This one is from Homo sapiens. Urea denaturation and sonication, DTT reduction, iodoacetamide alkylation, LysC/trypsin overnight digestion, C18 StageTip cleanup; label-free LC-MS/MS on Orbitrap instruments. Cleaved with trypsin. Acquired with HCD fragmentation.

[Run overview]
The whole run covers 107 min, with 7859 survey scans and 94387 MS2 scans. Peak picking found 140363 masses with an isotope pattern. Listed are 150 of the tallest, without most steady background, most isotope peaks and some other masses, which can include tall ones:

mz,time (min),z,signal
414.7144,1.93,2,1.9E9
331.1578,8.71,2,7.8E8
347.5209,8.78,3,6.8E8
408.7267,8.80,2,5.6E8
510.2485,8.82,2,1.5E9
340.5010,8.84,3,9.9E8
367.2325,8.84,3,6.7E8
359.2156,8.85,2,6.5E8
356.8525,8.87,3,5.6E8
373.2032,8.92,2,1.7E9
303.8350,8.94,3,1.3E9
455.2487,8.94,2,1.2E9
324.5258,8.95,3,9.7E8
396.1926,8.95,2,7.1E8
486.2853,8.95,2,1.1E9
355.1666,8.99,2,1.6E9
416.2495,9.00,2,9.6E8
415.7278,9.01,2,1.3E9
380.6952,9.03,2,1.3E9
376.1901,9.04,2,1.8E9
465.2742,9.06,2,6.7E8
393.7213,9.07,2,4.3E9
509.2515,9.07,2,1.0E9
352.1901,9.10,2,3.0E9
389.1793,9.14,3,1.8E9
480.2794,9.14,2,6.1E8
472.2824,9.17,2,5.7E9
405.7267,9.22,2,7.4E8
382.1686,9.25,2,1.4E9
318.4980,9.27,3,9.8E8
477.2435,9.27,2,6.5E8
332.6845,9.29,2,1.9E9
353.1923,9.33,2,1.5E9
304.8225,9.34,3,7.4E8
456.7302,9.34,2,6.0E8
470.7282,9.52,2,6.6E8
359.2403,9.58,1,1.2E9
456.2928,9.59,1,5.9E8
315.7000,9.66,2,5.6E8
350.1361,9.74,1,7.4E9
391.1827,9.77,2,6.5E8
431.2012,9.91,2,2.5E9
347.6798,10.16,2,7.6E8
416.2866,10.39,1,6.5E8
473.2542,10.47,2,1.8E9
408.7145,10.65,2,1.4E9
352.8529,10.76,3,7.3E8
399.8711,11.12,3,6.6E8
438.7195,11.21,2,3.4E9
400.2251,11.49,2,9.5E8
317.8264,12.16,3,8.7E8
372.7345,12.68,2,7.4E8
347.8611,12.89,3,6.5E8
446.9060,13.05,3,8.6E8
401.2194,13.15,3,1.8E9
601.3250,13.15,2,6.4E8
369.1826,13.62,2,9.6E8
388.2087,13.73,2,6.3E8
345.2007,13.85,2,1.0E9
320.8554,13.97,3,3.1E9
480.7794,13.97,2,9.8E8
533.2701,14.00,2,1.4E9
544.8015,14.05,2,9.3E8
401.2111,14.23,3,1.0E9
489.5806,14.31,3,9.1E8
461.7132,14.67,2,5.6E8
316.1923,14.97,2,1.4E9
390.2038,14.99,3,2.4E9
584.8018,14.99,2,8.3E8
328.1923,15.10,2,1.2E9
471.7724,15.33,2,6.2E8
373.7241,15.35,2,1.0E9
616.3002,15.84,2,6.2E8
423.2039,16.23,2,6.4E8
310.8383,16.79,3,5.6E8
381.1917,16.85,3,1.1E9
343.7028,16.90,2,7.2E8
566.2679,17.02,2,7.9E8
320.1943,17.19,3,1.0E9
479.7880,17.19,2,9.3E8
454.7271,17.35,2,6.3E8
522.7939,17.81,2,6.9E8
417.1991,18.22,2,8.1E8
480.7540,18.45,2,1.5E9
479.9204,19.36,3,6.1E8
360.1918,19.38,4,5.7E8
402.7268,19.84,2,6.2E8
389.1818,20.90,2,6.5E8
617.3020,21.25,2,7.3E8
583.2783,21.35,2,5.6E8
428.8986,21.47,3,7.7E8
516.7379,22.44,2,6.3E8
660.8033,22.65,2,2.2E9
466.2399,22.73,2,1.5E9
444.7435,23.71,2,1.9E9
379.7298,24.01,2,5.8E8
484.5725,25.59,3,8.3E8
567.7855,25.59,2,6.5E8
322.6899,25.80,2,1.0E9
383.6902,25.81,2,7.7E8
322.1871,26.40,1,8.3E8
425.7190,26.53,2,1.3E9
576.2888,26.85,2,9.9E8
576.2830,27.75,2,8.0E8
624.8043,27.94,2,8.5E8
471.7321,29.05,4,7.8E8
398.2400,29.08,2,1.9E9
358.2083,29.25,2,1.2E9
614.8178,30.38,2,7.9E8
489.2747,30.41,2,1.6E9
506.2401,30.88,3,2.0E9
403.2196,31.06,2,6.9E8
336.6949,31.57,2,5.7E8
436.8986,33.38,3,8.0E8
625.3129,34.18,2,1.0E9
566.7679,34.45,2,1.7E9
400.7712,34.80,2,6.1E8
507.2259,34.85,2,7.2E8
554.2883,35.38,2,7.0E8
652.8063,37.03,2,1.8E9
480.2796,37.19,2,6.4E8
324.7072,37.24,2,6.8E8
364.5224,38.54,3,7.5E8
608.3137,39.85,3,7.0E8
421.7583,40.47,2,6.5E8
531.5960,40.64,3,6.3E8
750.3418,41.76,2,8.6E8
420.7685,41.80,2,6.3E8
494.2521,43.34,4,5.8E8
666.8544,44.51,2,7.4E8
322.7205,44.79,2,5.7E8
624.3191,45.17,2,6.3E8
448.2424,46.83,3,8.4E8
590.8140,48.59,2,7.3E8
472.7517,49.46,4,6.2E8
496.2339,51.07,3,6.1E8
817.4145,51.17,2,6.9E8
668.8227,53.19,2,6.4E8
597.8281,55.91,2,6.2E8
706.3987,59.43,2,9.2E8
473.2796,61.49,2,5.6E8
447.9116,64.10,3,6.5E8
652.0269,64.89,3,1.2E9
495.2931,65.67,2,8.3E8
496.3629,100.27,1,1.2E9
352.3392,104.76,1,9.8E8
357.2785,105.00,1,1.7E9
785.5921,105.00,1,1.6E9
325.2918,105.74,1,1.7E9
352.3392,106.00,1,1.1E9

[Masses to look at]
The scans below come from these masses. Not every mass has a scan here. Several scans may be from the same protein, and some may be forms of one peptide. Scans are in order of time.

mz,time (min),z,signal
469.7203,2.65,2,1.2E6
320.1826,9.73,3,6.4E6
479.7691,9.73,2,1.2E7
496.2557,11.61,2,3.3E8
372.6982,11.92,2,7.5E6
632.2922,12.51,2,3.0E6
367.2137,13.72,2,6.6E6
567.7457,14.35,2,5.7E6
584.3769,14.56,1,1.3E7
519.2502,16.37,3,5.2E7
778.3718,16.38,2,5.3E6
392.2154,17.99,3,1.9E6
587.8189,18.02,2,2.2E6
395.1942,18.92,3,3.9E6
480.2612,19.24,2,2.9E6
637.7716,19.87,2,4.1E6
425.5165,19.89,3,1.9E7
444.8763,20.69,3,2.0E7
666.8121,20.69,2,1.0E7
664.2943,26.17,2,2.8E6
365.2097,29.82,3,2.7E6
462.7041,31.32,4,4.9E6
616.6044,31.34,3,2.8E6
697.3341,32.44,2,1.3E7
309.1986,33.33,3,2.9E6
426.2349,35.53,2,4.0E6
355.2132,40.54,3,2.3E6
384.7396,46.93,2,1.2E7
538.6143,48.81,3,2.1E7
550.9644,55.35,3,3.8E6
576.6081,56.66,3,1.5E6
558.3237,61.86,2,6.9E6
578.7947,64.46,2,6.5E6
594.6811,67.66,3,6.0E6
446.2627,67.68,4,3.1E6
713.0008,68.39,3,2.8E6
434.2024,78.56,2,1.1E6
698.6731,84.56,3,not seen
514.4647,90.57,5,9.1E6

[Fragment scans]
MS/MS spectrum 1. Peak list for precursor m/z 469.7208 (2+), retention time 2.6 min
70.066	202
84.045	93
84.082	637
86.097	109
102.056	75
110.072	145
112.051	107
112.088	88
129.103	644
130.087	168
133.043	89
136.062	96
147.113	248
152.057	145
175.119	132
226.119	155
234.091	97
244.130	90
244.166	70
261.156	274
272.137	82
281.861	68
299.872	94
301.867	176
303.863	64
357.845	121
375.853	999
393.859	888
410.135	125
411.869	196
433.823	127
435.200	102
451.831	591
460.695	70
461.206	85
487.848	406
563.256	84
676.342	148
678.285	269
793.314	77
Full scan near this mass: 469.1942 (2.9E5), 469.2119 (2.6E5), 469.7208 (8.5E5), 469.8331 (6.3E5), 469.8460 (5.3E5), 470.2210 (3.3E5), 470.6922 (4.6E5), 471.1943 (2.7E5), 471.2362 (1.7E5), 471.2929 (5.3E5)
Explained peaks:
147.113 → y1 +K
261.156 → y2 +N
272.137 → b2 +RD
435.200 → b3 +Y
563.256 → b4 +Q
678.285 → b5 +D
129.103 → y1-H2O
130.087 → y1-NH3
244.130 → y2-NH3
461.206 → prec-NH3++
84.045 → immonium Q-NH3
84.082 → immonium K-NH3
112.088 → immonium R-NH3
Peptide call: RDYQDNK
Probability correct: 98%
From: Eukaryotic translation initiation factor 1A, X-chromosomal (EIF1AX, P47813) (or a close relative)

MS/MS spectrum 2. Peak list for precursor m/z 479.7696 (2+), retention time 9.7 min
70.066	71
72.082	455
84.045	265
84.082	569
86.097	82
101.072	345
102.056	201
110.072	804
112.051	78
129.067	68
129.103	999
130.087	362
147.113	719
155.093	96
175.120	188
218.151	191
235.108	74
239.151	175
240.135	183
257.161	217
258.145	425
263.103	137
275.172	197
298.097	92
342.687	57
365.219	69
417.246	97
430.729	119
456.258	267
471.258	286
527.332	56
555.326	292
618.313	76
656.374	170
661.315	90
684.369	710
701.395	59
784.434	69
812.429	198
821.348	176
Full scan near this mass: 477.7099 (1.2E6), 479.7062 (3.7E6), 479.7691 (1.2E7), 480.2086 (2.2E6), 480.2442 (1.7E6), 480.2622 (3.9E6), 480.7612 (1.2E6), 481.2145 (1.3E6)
Explained peaks:
147.113 → y1 +K
275.172 → y2 +Q
456.258 → b4
555.326 → b5 +V
684.369 → b6 +E
342.687 → b6++
812.429 → b7 +Q
129.103 → y1-H2O
130.087 → y1-NH3
257.161 → y2-H2O
258.145 → y2-NH3
239.151 → b2-NH3
527.332 → a5
656.374 → a6
784.434 → a7
471.258 → prec-NH3++
72.082 → immonium V
84.045 → immonium E-H2O
84.082 → immonium K-NH3
101.072 → immonium Q
102.056 → immonium E
Peptide call: VRAEVEQK
Probability correct: 98%
From: Cell division cycle and apoptosis regulator protein 1 (CCAR1, Q8IX12)

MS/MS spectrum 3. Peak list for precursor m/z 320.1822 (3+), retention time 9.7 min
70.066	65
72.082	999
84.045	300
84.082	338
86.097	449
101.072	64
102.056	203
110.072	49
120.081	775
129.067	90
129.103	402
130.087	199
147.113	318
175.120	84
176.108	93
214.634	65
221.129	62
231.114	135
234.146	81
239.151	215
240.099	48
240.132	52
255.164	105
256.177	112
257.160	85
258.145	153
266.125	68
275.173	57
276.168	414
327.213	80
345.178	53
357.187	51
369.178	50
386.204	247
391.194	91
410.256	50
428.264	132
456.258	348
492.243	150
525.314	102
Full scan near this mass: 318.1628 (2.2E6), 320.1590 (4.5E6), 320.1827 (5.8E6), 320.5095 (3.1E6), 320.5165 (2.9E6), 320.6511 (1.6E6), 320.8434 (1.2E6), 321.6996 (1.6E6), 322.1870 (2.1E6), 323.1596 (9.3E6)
Same neutral mass as scan 2, at another charge and at about the same time. Shared peaks include scan 2's b4, y1 and y2.
Explained peaks:
147.113 → y1 +K
275.173 → y2 +Q
256.177 → b2 +VR
327.213 → b3 +A
456.258 → b4 +E
129.103 → y1-H2O
130.087 → y1-NH3
257.160 → y2-H2O
258.145 → y2-NH3
386.204 → y3-H2O
239.151 → b2-NH3
428.264 → a4
357.187 → int(RAE)
72.082 → immonium V
84.045 → immonium E-H2O
84.082 → immonium K-NH3
101.072 → immonium Q
102.056 → immonium E
Peptide call: VRAEVEQK
Probability correct: 99%
From: Cell division cycle and apoptosis regulator protein 1 (CCAR1, Q8IX12)

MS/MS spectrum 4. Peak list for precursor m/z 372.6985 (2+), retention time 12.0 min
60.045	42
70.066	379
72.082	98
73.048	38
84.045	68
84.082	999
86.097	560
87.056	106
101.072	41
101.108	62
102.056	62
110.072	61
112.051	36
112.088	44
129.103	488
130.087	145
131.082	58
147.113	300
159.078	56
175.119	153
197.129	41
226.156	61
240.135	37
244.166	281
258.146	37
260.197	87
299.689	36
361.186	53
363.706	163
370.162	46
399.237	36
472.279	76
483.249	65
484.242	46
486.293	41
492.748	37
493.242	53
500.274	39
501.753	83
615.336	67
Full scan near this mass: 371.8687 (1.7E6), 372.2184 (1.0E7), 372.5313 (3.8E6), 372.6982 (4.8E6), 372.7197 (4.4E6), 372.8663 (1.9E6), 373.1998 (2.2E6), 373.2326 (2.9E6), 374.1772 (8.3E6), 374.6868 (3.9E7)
Explained peaks:
147.113 → y1 +K
260.197 → y2 +L
472.279 → y4 +PD
159.078 → b2 +AS
129.103 → y1-H2O
130.087 → y1-NH3
131.082 → a2
60.045 → immonium S
70.066 → immonium P
84.082 → immonium K-NH3
86.097 → immonium L/I
87.056 → immonium N
101.108 → immonium K
Peptide call: ASNPDLK
Probability correct: 95%
From: SWI/SNF-related matrix-associated actin-dependent regulator of chromatin subfamily E member 1 (SMARCE1, Q969G3)

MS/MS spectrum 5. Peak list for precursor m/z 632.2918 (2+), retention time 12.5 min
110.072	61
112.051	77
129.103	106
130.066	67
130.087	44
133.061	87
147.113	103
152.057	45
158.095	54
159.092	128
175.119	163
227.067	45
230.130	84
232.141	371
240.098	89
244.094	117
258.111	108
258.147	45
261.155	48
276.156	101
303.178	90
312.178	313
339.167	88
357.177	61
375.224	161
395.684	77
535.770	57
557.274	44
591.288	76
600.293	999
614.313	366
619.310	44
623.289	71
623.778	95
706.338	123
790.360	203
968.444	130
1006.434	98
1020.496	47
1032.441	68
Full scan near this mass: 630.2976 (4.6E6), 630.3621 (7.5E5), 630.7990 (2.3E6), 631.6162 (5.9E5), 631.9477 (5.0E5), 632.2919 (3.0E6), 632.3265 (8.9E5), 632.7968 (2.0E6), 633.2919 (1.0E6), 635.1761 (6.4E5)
Explained peaks:
147.113 → y1 +K
619.310 → y5
706.338 → y6 +S
1020.496 → y9 +NSL
244.094 → b2 +DQ
129.103 → y1-H2O
130.087 → y1-NH3
258.147 → y2-NH3
227.067 → b2-NH3
623.289 → prec-H2O++
623.778 → prec-NH3++
Peptide call: DQNSLSSEQQK
Probability correct: 90%
From: Lysophospholipid acyltransferase 5 (LPCAT3, Q6P1A2)

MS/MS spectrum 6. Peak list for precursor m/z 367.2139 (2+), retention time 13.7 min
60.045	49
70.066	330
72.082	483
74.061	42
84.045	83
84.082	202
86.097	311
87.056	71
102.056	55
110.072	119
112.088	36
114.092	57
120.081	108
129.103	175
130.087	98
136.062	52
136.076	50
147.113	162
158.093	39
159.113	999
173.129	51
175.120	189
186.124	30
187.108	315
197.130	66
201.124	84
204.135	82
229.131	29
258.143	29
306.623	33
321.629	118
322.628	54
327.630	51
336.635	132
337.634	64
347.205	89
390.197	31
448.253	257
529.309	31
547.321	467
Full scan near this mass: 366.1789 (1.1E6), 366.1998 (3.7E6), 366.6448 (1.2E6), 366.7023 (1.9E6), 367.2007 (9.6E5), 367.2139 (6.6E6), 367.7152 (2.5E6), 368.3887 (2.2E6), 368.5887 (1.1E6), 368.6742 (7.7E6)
Explained peaks:
175.120 → y1 +R
347.205 → y3 +TA
448.253 → y4 +T
547.321 → y5 +V
187.108 → b2 +SV
158.093 → y1-NH3
229.131 → y2-NH3
529.309 → y5-H2O
60.045 → a1
159.113 → a2
173.129 → int(VT-CO)
201.124 → int(VT)
72.082 → immonium V
74.061 → immonium T
112.088 → immonium R-NH3
Peptide call: SVVTTAR
Probability correct: 90%
From: SWI/SNF-related matrix-associated actin-dependent regulator of chromatin subfamily E member 1 (SMARCE1, Q969G3)

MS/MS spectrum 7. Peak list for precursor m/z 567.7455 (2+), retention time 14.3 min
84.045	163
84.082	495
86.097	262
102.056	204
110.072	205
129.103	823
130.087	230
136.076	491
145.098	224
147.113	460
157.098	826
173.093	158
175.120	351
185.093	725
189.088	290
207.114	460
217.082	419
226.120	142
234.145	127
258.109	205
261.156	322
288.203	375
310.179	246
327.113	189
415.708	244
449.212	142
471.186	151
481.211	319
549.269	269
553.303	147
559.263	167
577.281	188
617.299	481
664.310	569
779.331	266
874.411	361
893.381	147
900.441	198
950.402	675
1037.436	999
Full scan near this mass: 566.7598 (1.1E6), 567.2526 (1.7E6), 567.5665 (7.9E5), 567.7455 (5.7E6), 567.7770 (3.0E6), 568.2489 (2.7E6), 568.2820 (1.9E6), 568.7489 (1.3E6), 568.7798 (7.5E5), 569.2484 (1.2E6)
Explained peaks:
175.120 → y1 +R
288.203 → y2 +L
577.281 → y4 +C[+57.0215]E
664.310 → y5 +S
779.331 → y6 +D
893.381 → y7 +N
950.402 → y8 +G
1037.436 → y9 +S
185.093 → b2 +PS
471.186 → b5 +GND
559.263 → y4-H2O
157.098 → a2
84.045 → immonium E-H2O
86.097 → immonium L/I
102.056 → immonium E
Peptide call: PSGNDSC[+57.0215]ELR
Probability correct: 99%
From: Dual specificity protein kinase TTK (TTK, P33981)

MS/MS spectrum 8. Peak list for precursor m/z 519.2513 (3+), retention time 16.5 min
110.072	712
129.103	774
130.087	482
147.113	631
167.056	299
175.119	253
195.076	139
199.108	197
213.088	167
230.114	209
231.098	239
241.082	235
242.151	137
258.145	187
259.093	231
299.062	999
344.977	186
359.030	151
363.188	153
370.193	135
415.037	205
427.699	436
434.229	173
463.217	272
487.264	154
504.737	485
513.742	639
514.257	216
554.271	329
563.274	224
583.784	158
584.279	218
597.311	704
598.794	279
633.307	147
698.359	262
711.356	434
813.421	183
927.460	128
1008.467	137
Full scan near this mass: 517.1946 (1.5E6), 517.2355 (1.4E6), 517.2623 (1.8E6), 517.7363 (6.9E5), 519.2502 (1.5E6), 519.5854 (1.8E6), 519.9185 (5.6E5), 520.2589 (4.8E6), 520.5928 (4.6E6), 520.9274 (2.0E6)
Explained peaks:
175.119 → y1 +R
597.311 → y5
698.359 → y6 +T
927.460 → y8 +TQ
259.093 → b2 +EE
583.784 → y10-H2O++
584.279 → y10-NH3++
241.082 → b2-H2O
231.098 → a2
110.072 → immonium H
Peptide call: EEIQETQTPTHSR
Probability correct: 90%
From: MKI67 FHA domain-interacting nucleolar phosphoprotein (NIFK, Q9BYG3)

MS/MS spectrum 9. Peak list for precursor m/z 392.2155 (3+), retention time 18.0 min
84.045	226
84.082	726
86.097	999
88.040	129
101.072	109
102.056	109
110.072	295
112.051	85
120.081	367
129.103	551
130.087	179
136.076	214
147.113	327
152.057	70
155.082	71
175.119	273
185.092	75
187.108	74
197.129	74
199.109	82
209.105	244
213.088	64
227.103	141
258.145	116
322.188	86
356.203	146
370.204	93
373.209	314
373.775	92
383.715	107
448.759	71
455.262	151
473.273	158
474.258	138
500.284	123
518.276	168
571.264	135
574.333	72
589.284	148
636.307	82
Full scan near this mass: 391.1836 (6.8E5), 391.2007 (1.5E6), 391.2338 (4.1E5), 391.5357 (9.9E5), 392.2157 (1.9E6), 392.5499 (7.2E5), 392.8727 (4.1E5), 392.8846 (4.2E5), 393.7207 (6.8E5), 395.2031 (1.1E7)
Explained peaks:
147.113 → y1 +K
373.209 → y3 +PE
187.108 → y3++
474.258 → y4 +T
589.284 → y5 +D
473.273 → b5
129.103 → y1-H2O
130.087 → y1-NH3
258.145 → y2-H2O
455.262 → b5-H2O
84.045 → immonium E-H2O
84.082 → immonium K-NH3
86.097 → immonium L/I
88.040 → immonium D
102.056 → immonium E
Peptide call: KVSGTLDTPEK
Probability correct: 99%
From: MKI67 FHA domain-interacting nucleolar phosphoprotein (NIFK, Q9BYG3)

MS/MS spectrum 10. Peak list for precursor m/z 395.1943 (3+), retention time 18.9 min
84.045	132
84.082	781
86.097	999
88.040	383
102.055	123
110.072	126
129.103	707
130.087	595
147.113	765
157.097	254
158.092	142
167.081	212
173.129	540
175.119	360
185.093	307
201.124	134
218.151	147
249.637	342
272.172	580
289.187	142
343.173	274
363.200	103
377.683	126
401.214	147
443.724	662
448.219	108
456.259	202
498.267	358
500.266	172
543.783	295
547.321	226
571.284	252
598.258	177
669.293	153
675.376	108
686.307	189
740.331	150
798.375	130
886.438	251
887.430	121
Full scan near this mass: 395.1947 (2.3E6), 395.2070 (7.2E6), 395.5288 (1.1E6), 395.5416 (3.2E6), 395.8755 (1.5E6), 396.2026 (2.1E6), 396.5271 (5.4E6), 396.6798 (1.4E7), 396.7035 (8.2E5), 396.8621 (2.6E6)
Explained peaks:
175.119 → y1 +R
272.172 → y2 +P
401.214 → y3 +E
498.267 → y4 +P
249.637 → y4++
343.173 → b3 +RGE
456.259 → b4 +L
571.284 → b5 +D
686.307 → b6 +D
158.092 → y1-NH3
84.045 → immonium E-H2O
86.097 → immonium L/I
88.040 → immonium D
102.055 → immonium E
Peptide call: RGELDDPEPR
Probability correct: 99%
From: Eukaryotic elongation factor 2 kinase (EEF2K, O00418)

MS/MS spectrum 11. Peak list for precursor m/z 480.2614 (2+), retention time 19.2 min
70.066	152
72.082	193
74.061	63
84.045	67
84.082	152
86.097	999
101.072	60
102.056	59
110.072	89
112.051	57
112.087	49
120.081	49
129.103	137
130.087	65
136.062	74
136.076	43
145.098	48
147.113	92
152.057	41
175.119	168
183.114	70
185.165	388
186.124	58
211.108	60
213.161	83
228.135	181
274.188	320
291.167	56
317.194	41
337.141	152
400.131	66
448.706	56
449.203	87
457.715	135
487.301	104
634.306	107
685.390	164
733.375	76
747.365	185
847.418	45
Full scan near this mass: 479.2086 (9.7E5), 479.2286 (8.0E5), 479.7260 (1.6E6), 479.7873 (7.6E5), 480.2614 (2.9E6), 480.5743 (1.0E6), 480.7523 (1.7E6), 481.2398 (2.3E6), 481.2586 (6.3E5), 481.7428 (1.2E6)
Explained peaks:
147.113 → y1 +K
291.167 → y3 +GS
747.365 → y8
213.161 → b2 +IV
129.103 → y1-H2O
130.087 → y1-NH3
185.165 → a2
228.135 → int(VGA)
72.082 → immonium V
84.082 → immonium K-NH3
86.097 → immonium L/I
Peptide call: IVGADNVGSK
Probability correct: 35%
From: Large ribosomal subunit protein uL10 (RPLP0, P05388) (or a close relative), if the peptide is right

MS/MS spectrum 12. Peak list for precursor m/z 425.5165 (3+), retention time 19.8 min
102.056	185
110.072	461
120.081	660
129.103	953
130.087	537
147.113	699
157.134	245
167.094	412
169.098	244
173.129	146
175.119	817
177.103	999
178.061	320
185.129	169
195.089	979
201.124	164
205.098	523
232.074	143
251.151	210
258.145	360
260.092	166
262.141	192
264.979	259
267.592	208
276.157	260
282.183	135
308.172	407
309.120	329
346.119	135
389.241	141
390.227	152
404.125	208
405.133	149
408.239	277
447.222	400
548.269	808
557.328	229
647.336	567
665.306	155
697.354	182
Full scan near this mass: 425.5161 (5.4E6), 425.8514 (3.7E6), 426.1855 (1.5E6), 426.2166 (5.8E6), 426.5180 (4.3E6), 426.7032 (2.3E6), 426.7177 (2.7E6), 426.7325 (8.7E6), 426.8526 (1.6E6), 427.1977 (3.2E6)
Explained peaks:
147.113 → y1 +K
276.157 → y2 +E
389.241 → y3 +L
557.328 → y5 +PA
195.089 → b2 +GH
308.172 → b3 +L
129.103 → y1-H2O
130.087 → y1-NH3
258.145 → y2-H2O
167.094 → a2
282.183 → int(PAL)
102.056 → immonium E
110.072 → immonium H
Peptide call: GHLENNPALEK with an iron(III) ion in place of three protons (+52.911 Da) (unlocalised)
Probability correct: 90%
From: Large ribosomal subunit protein uL10 (RPLP0, P05388) (or a close relative)

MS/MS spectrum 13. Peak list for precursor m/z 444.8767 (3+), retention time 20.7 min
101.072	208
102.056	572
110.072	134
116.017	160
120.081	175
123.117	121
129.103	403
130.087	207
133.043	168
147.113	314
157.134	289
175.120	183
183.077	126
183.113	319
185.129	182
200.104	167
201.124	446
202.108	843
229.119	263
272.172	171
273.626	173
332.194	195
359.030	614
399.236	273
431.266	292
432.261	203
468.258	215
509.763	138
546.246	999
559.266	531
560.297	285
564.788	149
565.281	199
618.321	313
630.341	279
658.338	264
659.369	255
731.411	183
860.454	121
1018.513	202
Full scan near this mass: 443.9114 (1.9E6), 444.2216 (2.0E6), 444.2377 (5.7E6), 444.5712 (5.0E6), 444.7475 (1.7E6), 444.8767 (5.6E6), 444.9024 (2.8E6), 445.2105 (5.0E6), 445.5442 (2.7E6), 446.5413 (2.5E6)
Explained peaks:
175.120 → y1 +R
546.246 → y4 +PNC[+57.0215]
273.626 → y4++
399.236 → b3 +RLE
559.266 → b4 +C[+57.0215]
658.338 → b5 +V
630.341 → a5
102.056 → immonium E
133.043 → immonium C(cam)
Peptide call: RLEC[+57.0215]VEPNC[+57.0215]R
Probability correct: 99%
From: Large ribosomal subunit protein eL42 (RPL36A, P83881) (or a close relative)

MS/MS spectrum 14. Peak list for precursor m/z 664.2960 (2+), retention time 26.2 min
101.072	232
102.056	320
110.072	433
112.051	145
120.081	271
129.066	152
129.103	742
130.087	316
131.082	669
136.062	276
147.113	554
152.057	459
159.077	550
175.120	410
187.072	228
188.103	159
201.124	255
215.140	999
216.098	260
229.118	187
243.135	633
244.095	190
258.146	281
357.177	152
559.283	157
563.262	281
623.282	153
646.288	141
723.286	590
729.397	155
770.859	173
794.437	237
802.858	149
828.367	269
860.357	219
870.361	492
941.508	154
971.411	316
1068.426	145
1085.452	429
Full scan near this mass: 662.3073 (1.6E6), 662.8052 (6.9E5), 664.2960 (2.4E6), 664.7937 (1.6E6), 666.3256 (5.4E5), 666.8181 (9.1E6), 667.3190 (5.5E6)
Explained peaks:
147.113 → y1 +K
563.262 → y4 +C[+57.0215]QQ
723.286 → y5 +C[+57.0215]
870.361 → y6 +F
971.411 → y7 +T
1085.452 → y8 +N
243.135 → b2 +LE
357.177 → b3 +N
129.103 → y1-H2O
130.087 → y1-NH3
258.146 → y2-NH3
1068.426 → y8-NH3
215.140 → a2
188.103 → int(NT-CO)
216.098 → int(NT)
244.095 → int(EN)
101.072 → immonium Q
102.056 → immonium E
120.081 → immonium F
Peptide call: LENTFC[+57.0215]C[+57.0215]QQK
Probability correct: 90%
From: Protein diaphanous homolog 3 (DIAPH3, Q9NSV4)

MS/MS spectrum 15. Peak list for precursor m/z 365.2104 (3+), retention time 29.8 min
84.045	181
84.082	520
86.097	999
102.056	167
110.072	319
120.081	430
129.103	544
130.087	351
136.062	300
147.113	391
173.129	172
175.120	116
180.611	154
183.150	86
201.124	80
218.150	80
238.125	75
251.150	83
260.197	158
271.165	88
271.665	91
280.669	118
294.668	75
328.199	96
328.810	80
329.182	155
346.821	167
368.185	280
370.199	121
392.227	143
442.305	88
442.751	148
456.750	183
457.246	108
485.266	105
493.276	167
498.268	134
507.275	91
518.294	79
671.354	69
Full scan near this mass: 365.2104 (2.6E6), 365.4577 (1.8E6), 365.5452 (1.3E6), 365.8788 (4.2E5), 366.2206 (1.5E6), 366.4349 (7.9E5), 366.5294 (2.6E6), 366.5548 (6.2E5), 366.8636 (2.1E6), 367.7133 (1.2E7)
Explained peaks:
147.113 → y1 +K
260.197 → y2 +L
251.150 → b2 +HL
238.125 → b4++ +HS
294.668 → b5++ +I
368.185 → b6++ +M[+15.9949]
129.103 → y1-H2O
130.087 → y1-NH3
442.305 → y4-CH4SO
370.199 → b3-H2O
84.082 → immonium K-NH3
86.097 → immonium L/I
110.072 → immonium H
Peptide call: HLHSIM[+15.9949]VLK
Probability correct: 99%
From: Importin-5 (IPO5, O00410)

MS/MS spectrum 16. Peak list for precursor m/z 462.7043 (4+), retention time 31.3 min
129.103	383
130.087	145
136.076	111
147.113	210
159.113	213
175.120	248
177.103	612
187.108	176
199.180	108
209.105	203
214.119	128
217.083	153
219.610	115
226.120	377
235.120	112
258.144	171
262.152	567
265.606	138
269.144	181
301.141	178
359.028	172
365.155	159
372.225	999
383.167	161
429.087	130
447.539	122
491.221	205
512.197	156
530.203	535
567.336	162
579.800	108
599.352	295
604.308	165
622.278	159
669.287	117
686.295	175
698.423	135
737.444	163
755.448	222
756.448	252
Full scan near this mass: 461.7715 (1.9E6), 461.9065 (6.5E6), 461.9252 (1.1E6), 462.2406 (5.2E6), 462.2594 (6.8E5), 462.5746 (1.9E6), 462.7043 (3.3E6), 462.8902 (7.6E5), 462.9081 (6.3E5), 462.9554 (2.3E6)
Explained peaks:
175.120 → y1 +R
262.152 → y2 +S
491.221 → y4 +ND
604.308 → y5 +L
622.278 → y10++
447.539 → y11+++ +P
177.103 → a2
136.076 → immonium Y
Peptide call: GFTDSPHYSDHLNDSR
Probability correct: 90%
From: Transcription factor 12 (TCF12, Q99081)
Probably mixed in: AHSSM[+15.9949]VGVNLPQK [z=3] - y1 147.113, b2 209.105, y3 372.225, b4 383.167, b5 530.203, y5 599.352, b7 686.295, y6 698.423, y7 755.448

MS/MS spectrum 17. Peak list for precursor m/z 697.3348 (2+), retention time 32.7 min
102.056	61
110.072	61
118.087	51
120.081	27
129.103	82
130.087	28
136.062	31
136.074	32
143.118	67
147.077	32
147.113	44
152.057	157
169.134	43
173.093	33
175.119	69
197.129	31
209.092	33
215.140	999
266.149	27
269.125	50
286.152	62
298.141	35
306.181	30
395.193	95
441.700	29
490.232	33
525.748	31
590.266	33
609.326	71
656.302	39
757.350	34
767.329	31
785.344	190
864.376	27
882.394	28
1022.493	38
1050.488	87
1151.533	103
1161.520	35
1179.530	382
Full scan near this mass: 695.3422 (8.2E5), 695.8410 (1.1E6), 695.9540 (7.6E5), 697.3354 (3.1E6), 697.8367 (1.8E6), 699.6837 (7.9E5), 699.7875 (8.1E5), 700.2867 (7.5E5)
Explained peaks:
118.087 → y1 +V
215.140 → y2 +P
609.326 → y6
286.152 → b2 +ER
656.302 → b6
785.344 → b7 +E
882.394 → b8 +P
441.700 → b8++
490.232 → b9++ +P
1050.488 → b10 +A
525.748 → b10++
1179.530 → b11 +E
590.266 → b11++
197.129 → y2-H2O
269.125 → b2-NH3
767.329 → b7-H2O
1161.520 → b11-H2O
102.056 → a1
757.350 → a7
1022.493 → a10
1151.533 → a11
266.149 → int(PPA)
298.141 → int(PAE)
395.193 → int(EPPA)
Peptide call: ERPGSEEPPAEPV
Probability correct: 99%
From: Aminopeptidase B (RNPEP, Q9H4A4)

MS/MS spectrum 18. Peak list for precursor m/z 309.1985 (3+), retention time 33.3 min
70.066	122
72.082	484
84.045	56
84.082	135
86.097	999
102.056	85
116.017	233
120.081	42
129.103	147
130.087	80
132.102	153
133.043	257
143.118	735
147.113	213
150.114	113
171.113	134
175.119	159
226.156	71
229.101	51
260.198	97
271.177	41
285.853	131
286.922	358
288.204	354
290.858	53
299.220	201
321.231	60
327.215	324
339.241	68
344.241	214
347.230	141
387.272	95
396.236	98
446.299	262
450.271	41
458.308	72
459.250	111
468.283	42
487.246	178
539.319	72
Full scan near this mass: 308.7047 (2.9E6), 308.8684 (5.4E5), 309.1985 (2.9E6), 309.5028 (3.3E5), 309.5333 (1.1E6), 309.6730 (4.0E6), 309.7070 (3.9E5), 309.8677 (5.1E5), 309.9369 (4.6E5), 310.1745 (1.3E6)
Explained peaks:
175.119 → y1 +R
288.204 → y2 +L
387.272 → y3 +V
458.308 → y4 +A
226.156 → b2 +KP
339.241 → b3 +L
468.283 → b4 +E
539.319 → b5 +A
271.177 → y2-NH3
321.231 → b3-H2O
450.271 → b4-H2O
70.066 → immonium P
72.082 → immonium V
84.045 → immonium E-H2O
84.082 → immonium K-NH3
86.097 → immonium L/I
102.056 → immonium E
Peptide call: KPLEAVLR
Probability correct: 99%
From: Metastasis-associated protein MTA1 (MTA1, Q13330)

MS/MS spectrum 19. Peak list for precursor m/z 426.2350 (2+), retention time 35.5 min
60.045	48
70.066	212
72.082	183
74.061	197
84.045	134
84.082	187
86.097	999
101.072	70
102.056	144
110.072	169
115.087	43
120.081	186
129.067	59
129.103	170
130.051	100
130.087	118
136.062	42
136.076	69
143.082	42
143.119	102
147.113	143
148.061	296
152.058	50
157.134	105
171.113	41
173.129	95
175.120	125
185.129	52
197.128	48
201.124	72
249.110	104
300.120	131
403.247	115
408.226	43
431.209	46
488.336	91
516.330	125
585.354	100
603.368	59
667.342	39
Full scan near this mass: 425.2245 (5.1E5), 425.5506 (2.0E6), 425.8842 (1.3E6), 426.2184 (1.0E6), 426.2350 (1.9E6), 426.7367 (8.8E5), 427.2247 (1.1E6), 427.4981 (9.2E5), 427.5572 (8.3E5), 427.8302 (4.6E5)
Explained peaks:
148.061 → y1 +E
249.110 → y2 +T
403.247 → b3 +RVF
516.330 → b4 +L
603.368 → b5 +S
130.051 → y1-H2O
431.209 → y4-H2O
585.354 → b5-H2O
488.336 → a4
173.129 → int(LS-CO)
201.124 → int(LS)
60.045 → immonium S
72.082 → immonium V
74.061 → immonium T
84.045 → immonium E-H2O
86.097 → immonium L/I
102.056 → immonium E
120.081 → immonium F
Peptide call: RVFLSTE
Probability correct: 95%
From: U3 small nucleolar ribonucleoprotein protein IMP4 (IMP4, Q96G21)

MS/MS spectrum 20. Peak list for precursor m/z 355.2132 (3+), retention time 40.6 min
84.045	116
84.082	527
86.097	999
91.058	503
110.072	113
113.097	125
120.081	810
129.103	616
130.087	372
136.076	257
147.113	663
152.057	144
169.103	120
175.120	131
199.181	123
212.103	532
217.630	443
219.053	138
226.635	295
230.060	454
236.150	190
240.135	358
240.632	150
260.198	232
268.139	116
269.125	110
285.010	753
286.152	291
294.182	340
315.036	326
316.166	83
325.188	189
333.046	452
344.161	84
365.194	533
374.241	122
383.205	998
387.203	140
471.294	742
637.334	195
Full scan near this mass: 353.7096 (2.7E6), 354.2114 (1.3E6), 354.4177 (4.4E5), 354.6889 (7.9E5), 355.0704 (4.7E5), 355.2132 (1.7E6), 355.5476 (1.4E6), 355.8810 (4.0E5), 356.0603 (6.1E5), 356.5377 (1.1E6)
Explained peaks:
147.113 → y1 +K
260.198 → y2 +L
374.241 → y3 +N
471.294 → y4 +P
236.150 → y4++
286.152 → b2 +ER
383.205 → b3 +P
240.632 → b4++ +P
129.103 → y1-H2O
130.087 → y1-NH3
268.139 → b2-H2O
269.125 → b2-NH3
365.194 → b3-H2O
325.188 → int(LPN)
84.045 → immonium E-H2O
84.082 → immonium K-NH3
86.097 → immonium L/I
Peptide call: ERPPLPNLK
Probability correct: 99%
From: Protein diaphanous homolog 3 (DIAPH3, Q9NSV4)

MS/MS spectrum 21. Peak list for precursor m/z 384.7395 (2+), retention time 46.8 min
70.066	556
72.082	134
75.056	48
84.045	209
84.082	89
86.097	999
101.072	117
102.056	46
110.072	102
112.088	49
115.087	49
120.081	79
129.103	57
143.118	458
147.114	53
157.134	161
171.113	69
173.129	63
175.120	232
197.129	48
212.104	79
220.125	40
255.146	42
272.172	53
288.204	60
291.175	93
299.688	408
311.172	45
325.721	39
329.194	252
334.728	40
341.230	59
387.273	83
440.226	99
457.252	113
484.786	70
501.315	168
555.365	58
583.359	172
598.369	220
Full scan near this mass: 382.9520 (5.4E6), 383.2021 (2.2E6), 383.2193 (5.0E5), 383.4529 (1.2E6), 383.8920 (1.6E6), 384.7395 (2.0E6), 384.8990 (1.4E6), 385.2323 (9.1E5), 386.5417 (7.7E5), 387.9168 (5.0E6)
Explained peaks:
175.120 → y1 +R
288.204 → y2 +L
387.273 → y3 +V
501.315 → y4 +N
598.369 → y5 +P
299.688 → y5++
171.113 → b2 +GI
291.175 → y5-NH3++
143.118 → a2
212.104 → int(PN)
311.172 → int(PNV)
70.066 → immonium P
72.082 → immonium V
86.097 → immonium L/I
112.088 → immonium R-NH3
Peptide call: GIPNVLR
Probability correct: 85%
From: Cytochrome b-c1 complex subunit 8 (UQCRQ, O14949)
Probably mixed in: AIRLELQGPR [z=3] - y2 272.172, y3 329.194, b3 341.230, y4 457.252, b5 583.359

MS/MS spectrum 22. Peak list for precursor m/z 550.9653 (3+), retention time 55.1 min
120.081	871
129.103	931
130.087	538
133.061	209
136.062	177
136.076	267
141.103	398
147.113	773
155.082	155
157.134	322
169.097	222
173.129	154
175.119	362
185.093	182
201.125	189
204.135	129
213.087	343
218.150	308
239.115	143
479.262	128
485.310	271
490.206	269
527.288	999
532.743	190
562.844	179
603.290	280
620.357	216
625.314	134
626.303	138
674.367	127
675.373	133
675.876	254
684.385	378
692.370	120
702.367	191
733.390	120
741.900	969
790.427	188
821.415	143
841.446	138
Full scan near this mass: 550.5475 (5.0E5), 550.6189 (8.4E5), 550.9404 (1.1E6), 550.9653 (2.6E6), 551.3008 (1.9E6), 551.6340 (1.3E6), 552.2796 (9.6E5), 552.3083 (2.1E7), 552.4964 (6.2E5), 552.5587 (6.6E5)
Explained peaks:
147.113 → y1 +K
218.150 → y2 +A
485.310 → y5 +PGL
562.844 → y10++
620.357 → y11++ +D
684.385 → y12++ +Q
741.900 → y13++ +D
790.427 → y14++ +P
527.288 → y14+++
169.097 → b2 +AP
129.103 → y1-H2O
130.087 → y1-NH3
201.125 → y2-NH3
675.876 → y12-NH3++
733.390 → y13-NH3++
141.103 → a2
155.082 → int(PG)
185.093 → int(PD-CO)
213.087 → int(PD)
Peptide call: APDQDEIQRLPGLAK
Probability correct: 99%
From: Lysosomal protective protein (CTSA, P10619)

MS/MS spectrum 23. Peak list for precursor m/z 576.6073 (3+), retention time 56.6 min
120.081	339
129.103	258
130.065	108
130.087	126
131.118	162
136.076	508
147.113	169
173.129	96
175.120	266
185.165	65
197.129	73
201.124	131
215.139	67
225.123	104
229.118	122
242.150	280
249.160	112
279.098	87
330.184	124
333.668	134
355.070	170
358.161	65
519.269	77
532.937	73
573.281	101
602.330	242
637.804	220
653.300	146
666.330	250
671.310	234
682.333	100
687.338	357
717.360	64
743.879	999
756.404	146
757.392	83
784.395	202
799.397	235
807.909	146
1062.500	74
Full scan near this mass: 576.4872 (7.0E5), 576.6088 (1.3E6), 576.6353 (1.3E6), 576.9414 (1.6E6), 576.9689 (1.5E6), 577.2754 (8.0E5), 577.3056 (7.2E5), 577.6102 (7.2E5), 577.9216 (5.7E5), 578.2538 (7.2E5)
Explained peaks:
147.113 → y1 +K
666.330 → y6
333.668 → y6++
671.310 → b6
784.395 → b7 +I
129.103 → y1-H2O
130.087 → y1-NH3
602.330 → y6-CH4SO
717.360 → y7-CH4SO
653.300 → b6-H2O
756.404 → a7
120.081 → immonium F
136.076 → immonium Y
Peptide call: DRPQSSIYDPFAGM[+15.9949]K
Probability correct: 90%
From: Phosphoinositide 3-kinase adapter protein 1 (PIK3AP1, Q6ZUJ8)

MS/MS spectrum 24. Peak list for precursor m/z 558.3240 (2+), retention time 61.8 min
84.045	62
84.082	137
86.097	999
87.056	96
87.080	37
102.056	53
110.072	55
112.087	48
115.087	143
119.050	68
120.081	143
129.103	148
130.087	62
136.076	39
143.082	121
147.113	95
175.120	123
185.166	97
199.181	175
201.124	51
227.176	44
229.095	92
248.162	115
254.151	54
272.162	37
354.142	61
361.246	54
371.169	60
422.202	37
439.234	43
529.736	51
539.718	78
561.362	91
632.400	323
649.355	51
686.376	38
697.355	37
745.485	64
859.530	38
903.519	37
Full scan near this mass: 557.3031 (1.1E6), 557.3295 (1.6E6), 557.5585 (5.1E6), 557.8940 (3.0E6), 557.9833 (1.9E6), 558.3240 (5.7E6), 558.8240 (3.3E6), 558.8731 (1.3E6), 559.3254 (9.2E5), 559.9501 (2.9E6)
Explained peaks:
147.113 → y1 +K
248.162 → y2 +T
361.246 → y3 +L
561.362 → y5 +SL
632.400 → y6 +A
745.485 → y7 +I
859.530 → y8 +N
143.082 → b2 +AA
371.169 → b4 +NN
129.103 → y1-H2O
130.087 → y1-NH3
354.142 → b4-NH3
115.087 → a2
199.181 → int(LL-CO)
201.124 → int(SL)
227.176 → int(LL)
229.095 → int(NN)
254.151 → int(IAS-H2O)
272.162 → int(IAS)
84.082 → immonium K-NH3
86.097 → immonium L/I
87.056 → immonium N
Peptide call: AANNIASLLTK
Probability correct: 99%
From: tRNA (guanine(6)-N(2))-methyltransferase THUMP3 (THUMPD3, Q9BV44)

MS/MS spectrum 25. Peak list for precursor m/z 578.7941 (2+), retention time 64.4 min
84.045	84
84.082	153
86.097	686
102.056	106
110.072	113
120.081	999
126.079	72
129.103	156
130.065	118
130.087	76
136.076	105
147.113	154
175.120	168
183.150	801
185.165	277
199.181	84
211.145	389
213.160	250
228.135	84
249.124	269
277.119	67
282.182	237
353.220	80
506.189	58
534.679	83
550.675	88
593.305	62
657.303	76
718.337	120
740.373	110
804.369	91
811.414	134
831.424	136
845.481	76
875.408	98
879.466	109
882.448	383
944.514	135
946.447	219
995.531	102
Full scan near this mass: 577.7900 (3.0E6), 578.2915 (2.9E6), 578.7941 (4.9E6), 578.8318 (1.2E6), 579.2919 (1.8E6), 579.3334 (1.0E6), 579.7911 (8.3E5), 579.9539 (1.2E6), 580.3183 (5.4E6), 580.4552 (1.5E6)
Explained peaks:
175.120 → y1 +R
657.303 → y5
804.369 → y6 +F
875.408 → y7 +A
946.447 → y8 +A
211.145 → b2 +PL
282.182 → b3 +A
353.220 → b4 +A
593.305 → y5-CH4SO
740.373 → y6-CH4SO
811.414 → y7-CH4SO
882.448 → y8-CH4SO
995.531 → y9-CH4SO
183.150 → a2
249.124 → int(FT)
86.097 → immonium L/I
120.081 → immonium F
Peptide call: PLAAFTM[+15.9949]FSR
Probability correct: 99%
From: Lysosomal protective protein (CTSA, P10619)

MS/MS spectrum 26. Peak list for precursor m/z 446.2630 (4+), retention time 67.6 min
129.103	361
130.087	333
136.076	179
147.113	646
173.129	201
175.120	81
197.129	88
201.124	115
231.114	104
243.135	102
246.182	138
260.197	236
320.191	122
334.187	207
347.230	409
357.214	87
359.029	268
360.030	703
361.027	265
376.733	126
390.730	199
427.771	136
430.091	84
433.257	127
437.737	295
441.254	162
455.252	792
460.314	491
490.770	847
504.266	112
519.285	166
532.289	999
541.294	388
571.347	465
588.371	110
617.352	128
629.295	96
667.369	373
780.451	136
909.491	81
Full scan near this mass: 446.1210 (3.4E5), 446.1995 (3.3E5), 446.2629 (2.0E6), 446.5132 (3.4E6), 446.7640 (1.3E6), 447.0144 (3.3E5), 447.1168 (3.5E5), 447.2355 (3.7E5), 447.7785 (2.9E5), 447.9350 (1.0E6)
Explained peaks:
147.113 → y1 +K
260.197 → y2 +L
347.230 → y3 +S
460.314 → y4 +L
588.371 → y5 +Q
433.257 → b3 +YLR
667.369 → b5 +PH
334.187 → b5++
780.451 → b6 +L
390.730 → b6++
909.491 → b7 +E
455.252 → b7++
490.770 → b8++ +A
541.294 → b9++ +T
129.103 → y1-H2O
130.087 → y1-NH3
571.347 → y5-NH3
532.289 → b9-H2O++
173.129 → int(LS-CO)
201.124 → int(LS)
243.135 → int(LE)
136.076 → immonium Y
Peptide call: YLRPHLEATLQLSLK
Probability correct: 99%
From: Importin-5 (IPO5, O00410)

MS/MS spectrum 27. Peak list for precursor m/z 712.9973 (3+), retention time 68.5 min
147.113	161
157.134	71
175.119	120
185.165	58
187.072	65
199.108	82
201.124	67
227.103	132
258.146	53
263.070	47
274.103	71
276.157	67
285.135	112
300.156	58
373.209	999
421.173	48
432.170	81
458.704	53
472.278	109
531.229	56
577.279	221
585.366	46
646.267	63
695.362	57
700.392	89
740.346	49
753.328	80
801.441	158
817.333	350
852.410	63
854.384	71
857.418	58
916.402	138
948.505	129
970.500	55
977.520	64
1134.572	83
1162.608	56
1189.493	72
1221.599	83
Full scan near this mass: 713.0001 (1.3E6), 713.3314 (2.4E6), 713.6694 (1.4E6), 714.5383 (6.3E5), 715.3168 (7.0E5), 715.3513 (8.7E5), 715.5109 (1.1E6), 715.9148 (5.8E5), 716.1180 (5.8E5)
Explained peaks:
147.113 → y1 +K
276.157 → y2 +E
373.209 → y3 +P
472.278 → y4 +V
585.366 → y5 +L
700.392 → y6 +D
801.441 → y7 +T
948.505 → y8 +F
1134.572 → y10 +GE
1221.599 → y11 +S
285.135 → b2 +FH
432.170 → b3 +M[+15.9949]
646.267 → b5 +VD
817.333 → b7 +GN
916.402 → b8 +V
458.704 → b8++
1189.493 → b11 +SGE
258.146 → y2-H2O
187.072 → int(GE)
199.108 → int(PE-CO)
227.103 → int(PE)
274.103 → int(SGE)
421.173 → int(SGEF)
Peptide call: FHM[+15.9949]VDGNVSGEFTDLVPEK
Probability correct: 90%
From: Activator of 90 kDa heat shock protein ATPase homolog 1 (AHSA1, O95433)

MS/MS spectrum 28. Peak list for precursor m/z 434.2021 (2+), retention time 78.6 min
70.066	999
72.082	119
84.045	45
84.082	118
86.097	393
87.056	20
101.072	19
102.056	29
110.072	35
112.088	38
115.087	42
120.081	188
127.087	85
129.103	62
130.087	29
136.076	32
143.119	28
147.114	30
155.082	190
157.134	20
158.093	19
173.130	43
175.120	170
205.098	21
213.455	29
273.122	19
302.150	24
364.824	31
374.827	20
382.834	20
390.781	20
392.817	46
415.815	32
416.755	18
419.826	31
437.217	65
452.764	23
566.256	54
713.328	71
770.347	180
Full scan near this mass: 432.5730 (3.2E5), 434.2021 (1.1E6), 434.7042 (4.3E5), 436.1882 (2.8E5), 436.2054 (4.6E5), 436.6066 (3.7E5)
Explained peaks:
175.120 → y1 +R
437.217 → y3 +FD
566.256 → y4 +E
713.328 → y5 +F
770.347 → y6 +G
155.082 → b2 +PG
302.150 → b3 +F
158.093 → y1-NH3
273.122 → y2-NH3
127.087 → a2
205.098 → int(GF)
70.066 → immonium P
84.045 → immonium E-H2O
102.056 → immonium E
112.088 → immonium R-NH3
120.081 → immonium F
Peptide call: PGFEFDR
Probability correct: 99%
From: Aminopeptidase B (RNPEP, Q9H4A4)

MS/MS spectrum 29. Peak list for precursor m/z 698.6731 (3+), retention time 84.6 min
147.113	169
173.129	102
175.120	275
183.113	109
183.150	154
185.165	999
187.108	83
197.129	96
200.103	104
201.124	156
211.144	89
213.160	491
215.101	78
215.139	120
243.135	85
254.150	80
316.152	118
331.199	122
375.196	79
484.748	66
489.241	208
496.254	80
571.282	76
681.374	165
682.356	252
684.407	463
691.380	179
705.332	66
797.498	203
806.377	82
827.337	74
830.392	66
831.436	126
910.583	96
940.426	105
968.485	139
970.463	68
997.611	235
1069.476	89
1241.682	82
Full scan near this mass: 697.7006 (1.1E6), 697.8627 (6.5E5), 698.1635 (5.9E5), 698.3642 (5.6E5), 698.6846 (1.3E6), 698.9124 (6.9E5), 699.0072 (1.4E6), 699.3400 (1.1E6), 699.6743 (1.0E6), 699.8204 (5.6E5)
Explained peaks: nothing assigned
Peptide call: no peptide assigned

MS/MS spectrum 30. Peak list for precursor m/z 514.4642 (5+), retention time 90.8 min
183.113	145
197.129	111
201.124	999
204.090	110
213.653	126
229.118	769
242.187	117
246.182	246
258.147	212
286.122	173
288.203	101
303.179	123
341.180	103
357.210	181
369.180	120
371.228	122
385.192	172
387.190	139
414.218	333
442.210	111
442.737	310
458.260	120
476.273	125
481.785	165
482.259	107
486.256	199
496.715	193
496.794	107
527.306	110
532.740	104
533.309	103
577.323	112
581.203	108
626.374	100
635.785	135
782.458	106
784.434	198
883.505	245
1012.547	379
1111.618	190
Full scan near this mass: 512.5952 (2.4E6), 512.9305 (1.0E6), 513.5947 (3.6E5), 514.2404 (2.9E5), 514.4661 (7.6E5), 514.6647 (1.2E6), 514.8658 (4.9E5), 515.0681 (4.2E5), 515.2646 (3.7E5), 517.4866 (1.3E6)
Explained peaks: nothing assigned
Peptide call: no peptide assigned

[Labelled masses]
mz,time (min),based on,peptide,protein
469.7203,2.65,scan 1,RDYQDNK,EIF1AX (or a close relative)
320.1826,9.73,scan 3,VRAEVEQK,CCAR1
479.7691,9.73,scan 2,VRAEVEQK,CCAR1
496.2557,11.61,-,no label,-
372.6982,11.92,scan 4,ASNPDLK,SMARCE1
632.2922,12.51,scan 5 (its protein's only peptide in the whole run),DQNSLSSEQQK,LPCAT3 (rests on one peptide)
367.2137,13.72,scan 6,SVVTTAR,SMARCE1
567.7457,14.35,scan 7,PSGNDSC[+57.0215]ELR,TTK
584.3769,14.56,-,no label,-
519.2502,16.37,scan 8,EEIQETQTPTHSR,NIFK
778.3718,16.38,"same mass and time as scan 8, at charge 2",EEIQETQTPTHSR,NIFK
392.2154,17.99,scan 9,KVSGTLDTPEK,NIFK
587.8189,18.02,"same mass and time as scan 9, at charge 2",KVSGTLDTPEK,NIFK
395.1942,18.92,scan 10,RGELDDPEPR,EEF2K
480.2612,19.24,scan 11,IVGADNVGSK (only a guess),"RPLP0 (or a close relative), if the peptide is right"
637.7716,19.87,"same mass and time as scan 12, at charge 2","GHLENNPALEK plus an iron(III) ion in place of three protons (+52.911 Da), site not determined",RPLP0 (or a close relative)
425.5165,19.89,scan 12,GHLENNPALEK with an iron(III) ion in place of three protons (+52.911 Da) (unlocalised),RPLP0 (or a close relative)
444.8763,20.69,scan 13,RLEC[+57.0215]VEPNC[+57.0215]R,RPL36A (or a close relative)
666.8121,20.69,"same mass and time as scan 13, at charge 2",RLEC[+57.0215]VEPNC[+57.0215]R,RPL36A (or a close relative)
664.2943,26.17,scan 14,LENTFC[+57.0215]C[+57.0215]QQK,DIAPH3
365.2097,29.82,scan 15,HLHSIM[+15.9949]VLK,IPO5
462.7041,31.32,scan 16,GFTDSPHYSDHLNDSR,TCF12
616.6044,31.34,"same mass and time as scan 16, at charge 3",GFTDSPHYSDHLNDSR,TCF12
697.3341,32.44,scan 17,ERPGSEEPPAEPV,RNPEP
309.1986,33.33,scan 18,KPLEAVLR,MTA1
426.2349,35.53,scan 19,RVFLSTE,IMP4
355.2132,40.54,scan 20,ERPPLPNLK,DIAPH3
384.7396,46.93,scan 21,GIPNVLR,UQCRQ
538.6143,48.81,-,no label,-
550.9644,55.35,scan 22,APDQDEIQRLPGLAK,CTSA
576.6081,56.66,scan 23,DRPQSSIYDPFAGM[+15.9949]K,PIK3AP1
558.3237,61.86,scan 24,AANNIASLLTK,THUMPD3
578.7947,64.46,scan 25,PLAAFTM[+15.9949]FSR,CTSA
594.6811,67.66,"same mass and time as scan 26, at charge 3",YLRPHLEATLQLSLK,IPO5
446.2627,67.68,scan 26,YLRPHLEATLQLSLK,IPO5
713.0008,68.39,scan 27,FHM[+15.9949]VDGNVSGEFTDLVPEK,AHSA1
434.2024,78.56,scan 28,PGFEFDR,RNPEP
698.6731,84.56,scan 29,no label,-
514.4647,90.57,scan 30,no label,-

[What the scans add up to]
- Scans 4 and 6: 2 peptides of SWI/SNF-related matrix-associated actin-dependent regulator of chromatin subfamily E member 1 (SMARCE1, Q969G3). These scans cover residues 86-92 and 217-223 of its 411 residues.
- Scans 8 and 9: 2 peptides of MKI67 FHA domain-interacting nucleolar phosphoprotein (NIFK, Q9BYG3). These scans cover residues 216-226 and 272-284 of its 293 residues.
- Scans 14 and 20: 2 peptides of Protein diaphanous homolog 3 (DIAPH3, Q9NSV4). These scans cover residues 86-94 and 682-691 of its 1193 residues.
- Scans 15 and 26: 2 peptides of Importin-5 (IPO5, O00410). These scans cover residues 250-264 and 488-496 of its 1097 residues.
- Scans 17 and 28: 2 peptides of Aminopeptidase B (RNPEP, Q9H4A4). These scans cover residues 96-108 and 475-481 of its 650 residues.
- Scans 22 and 25: 2 peptides of Lysosomal protective protein (CTSA, P10619). These scans cover residues 29-43 and 464-473 of its 480 residues.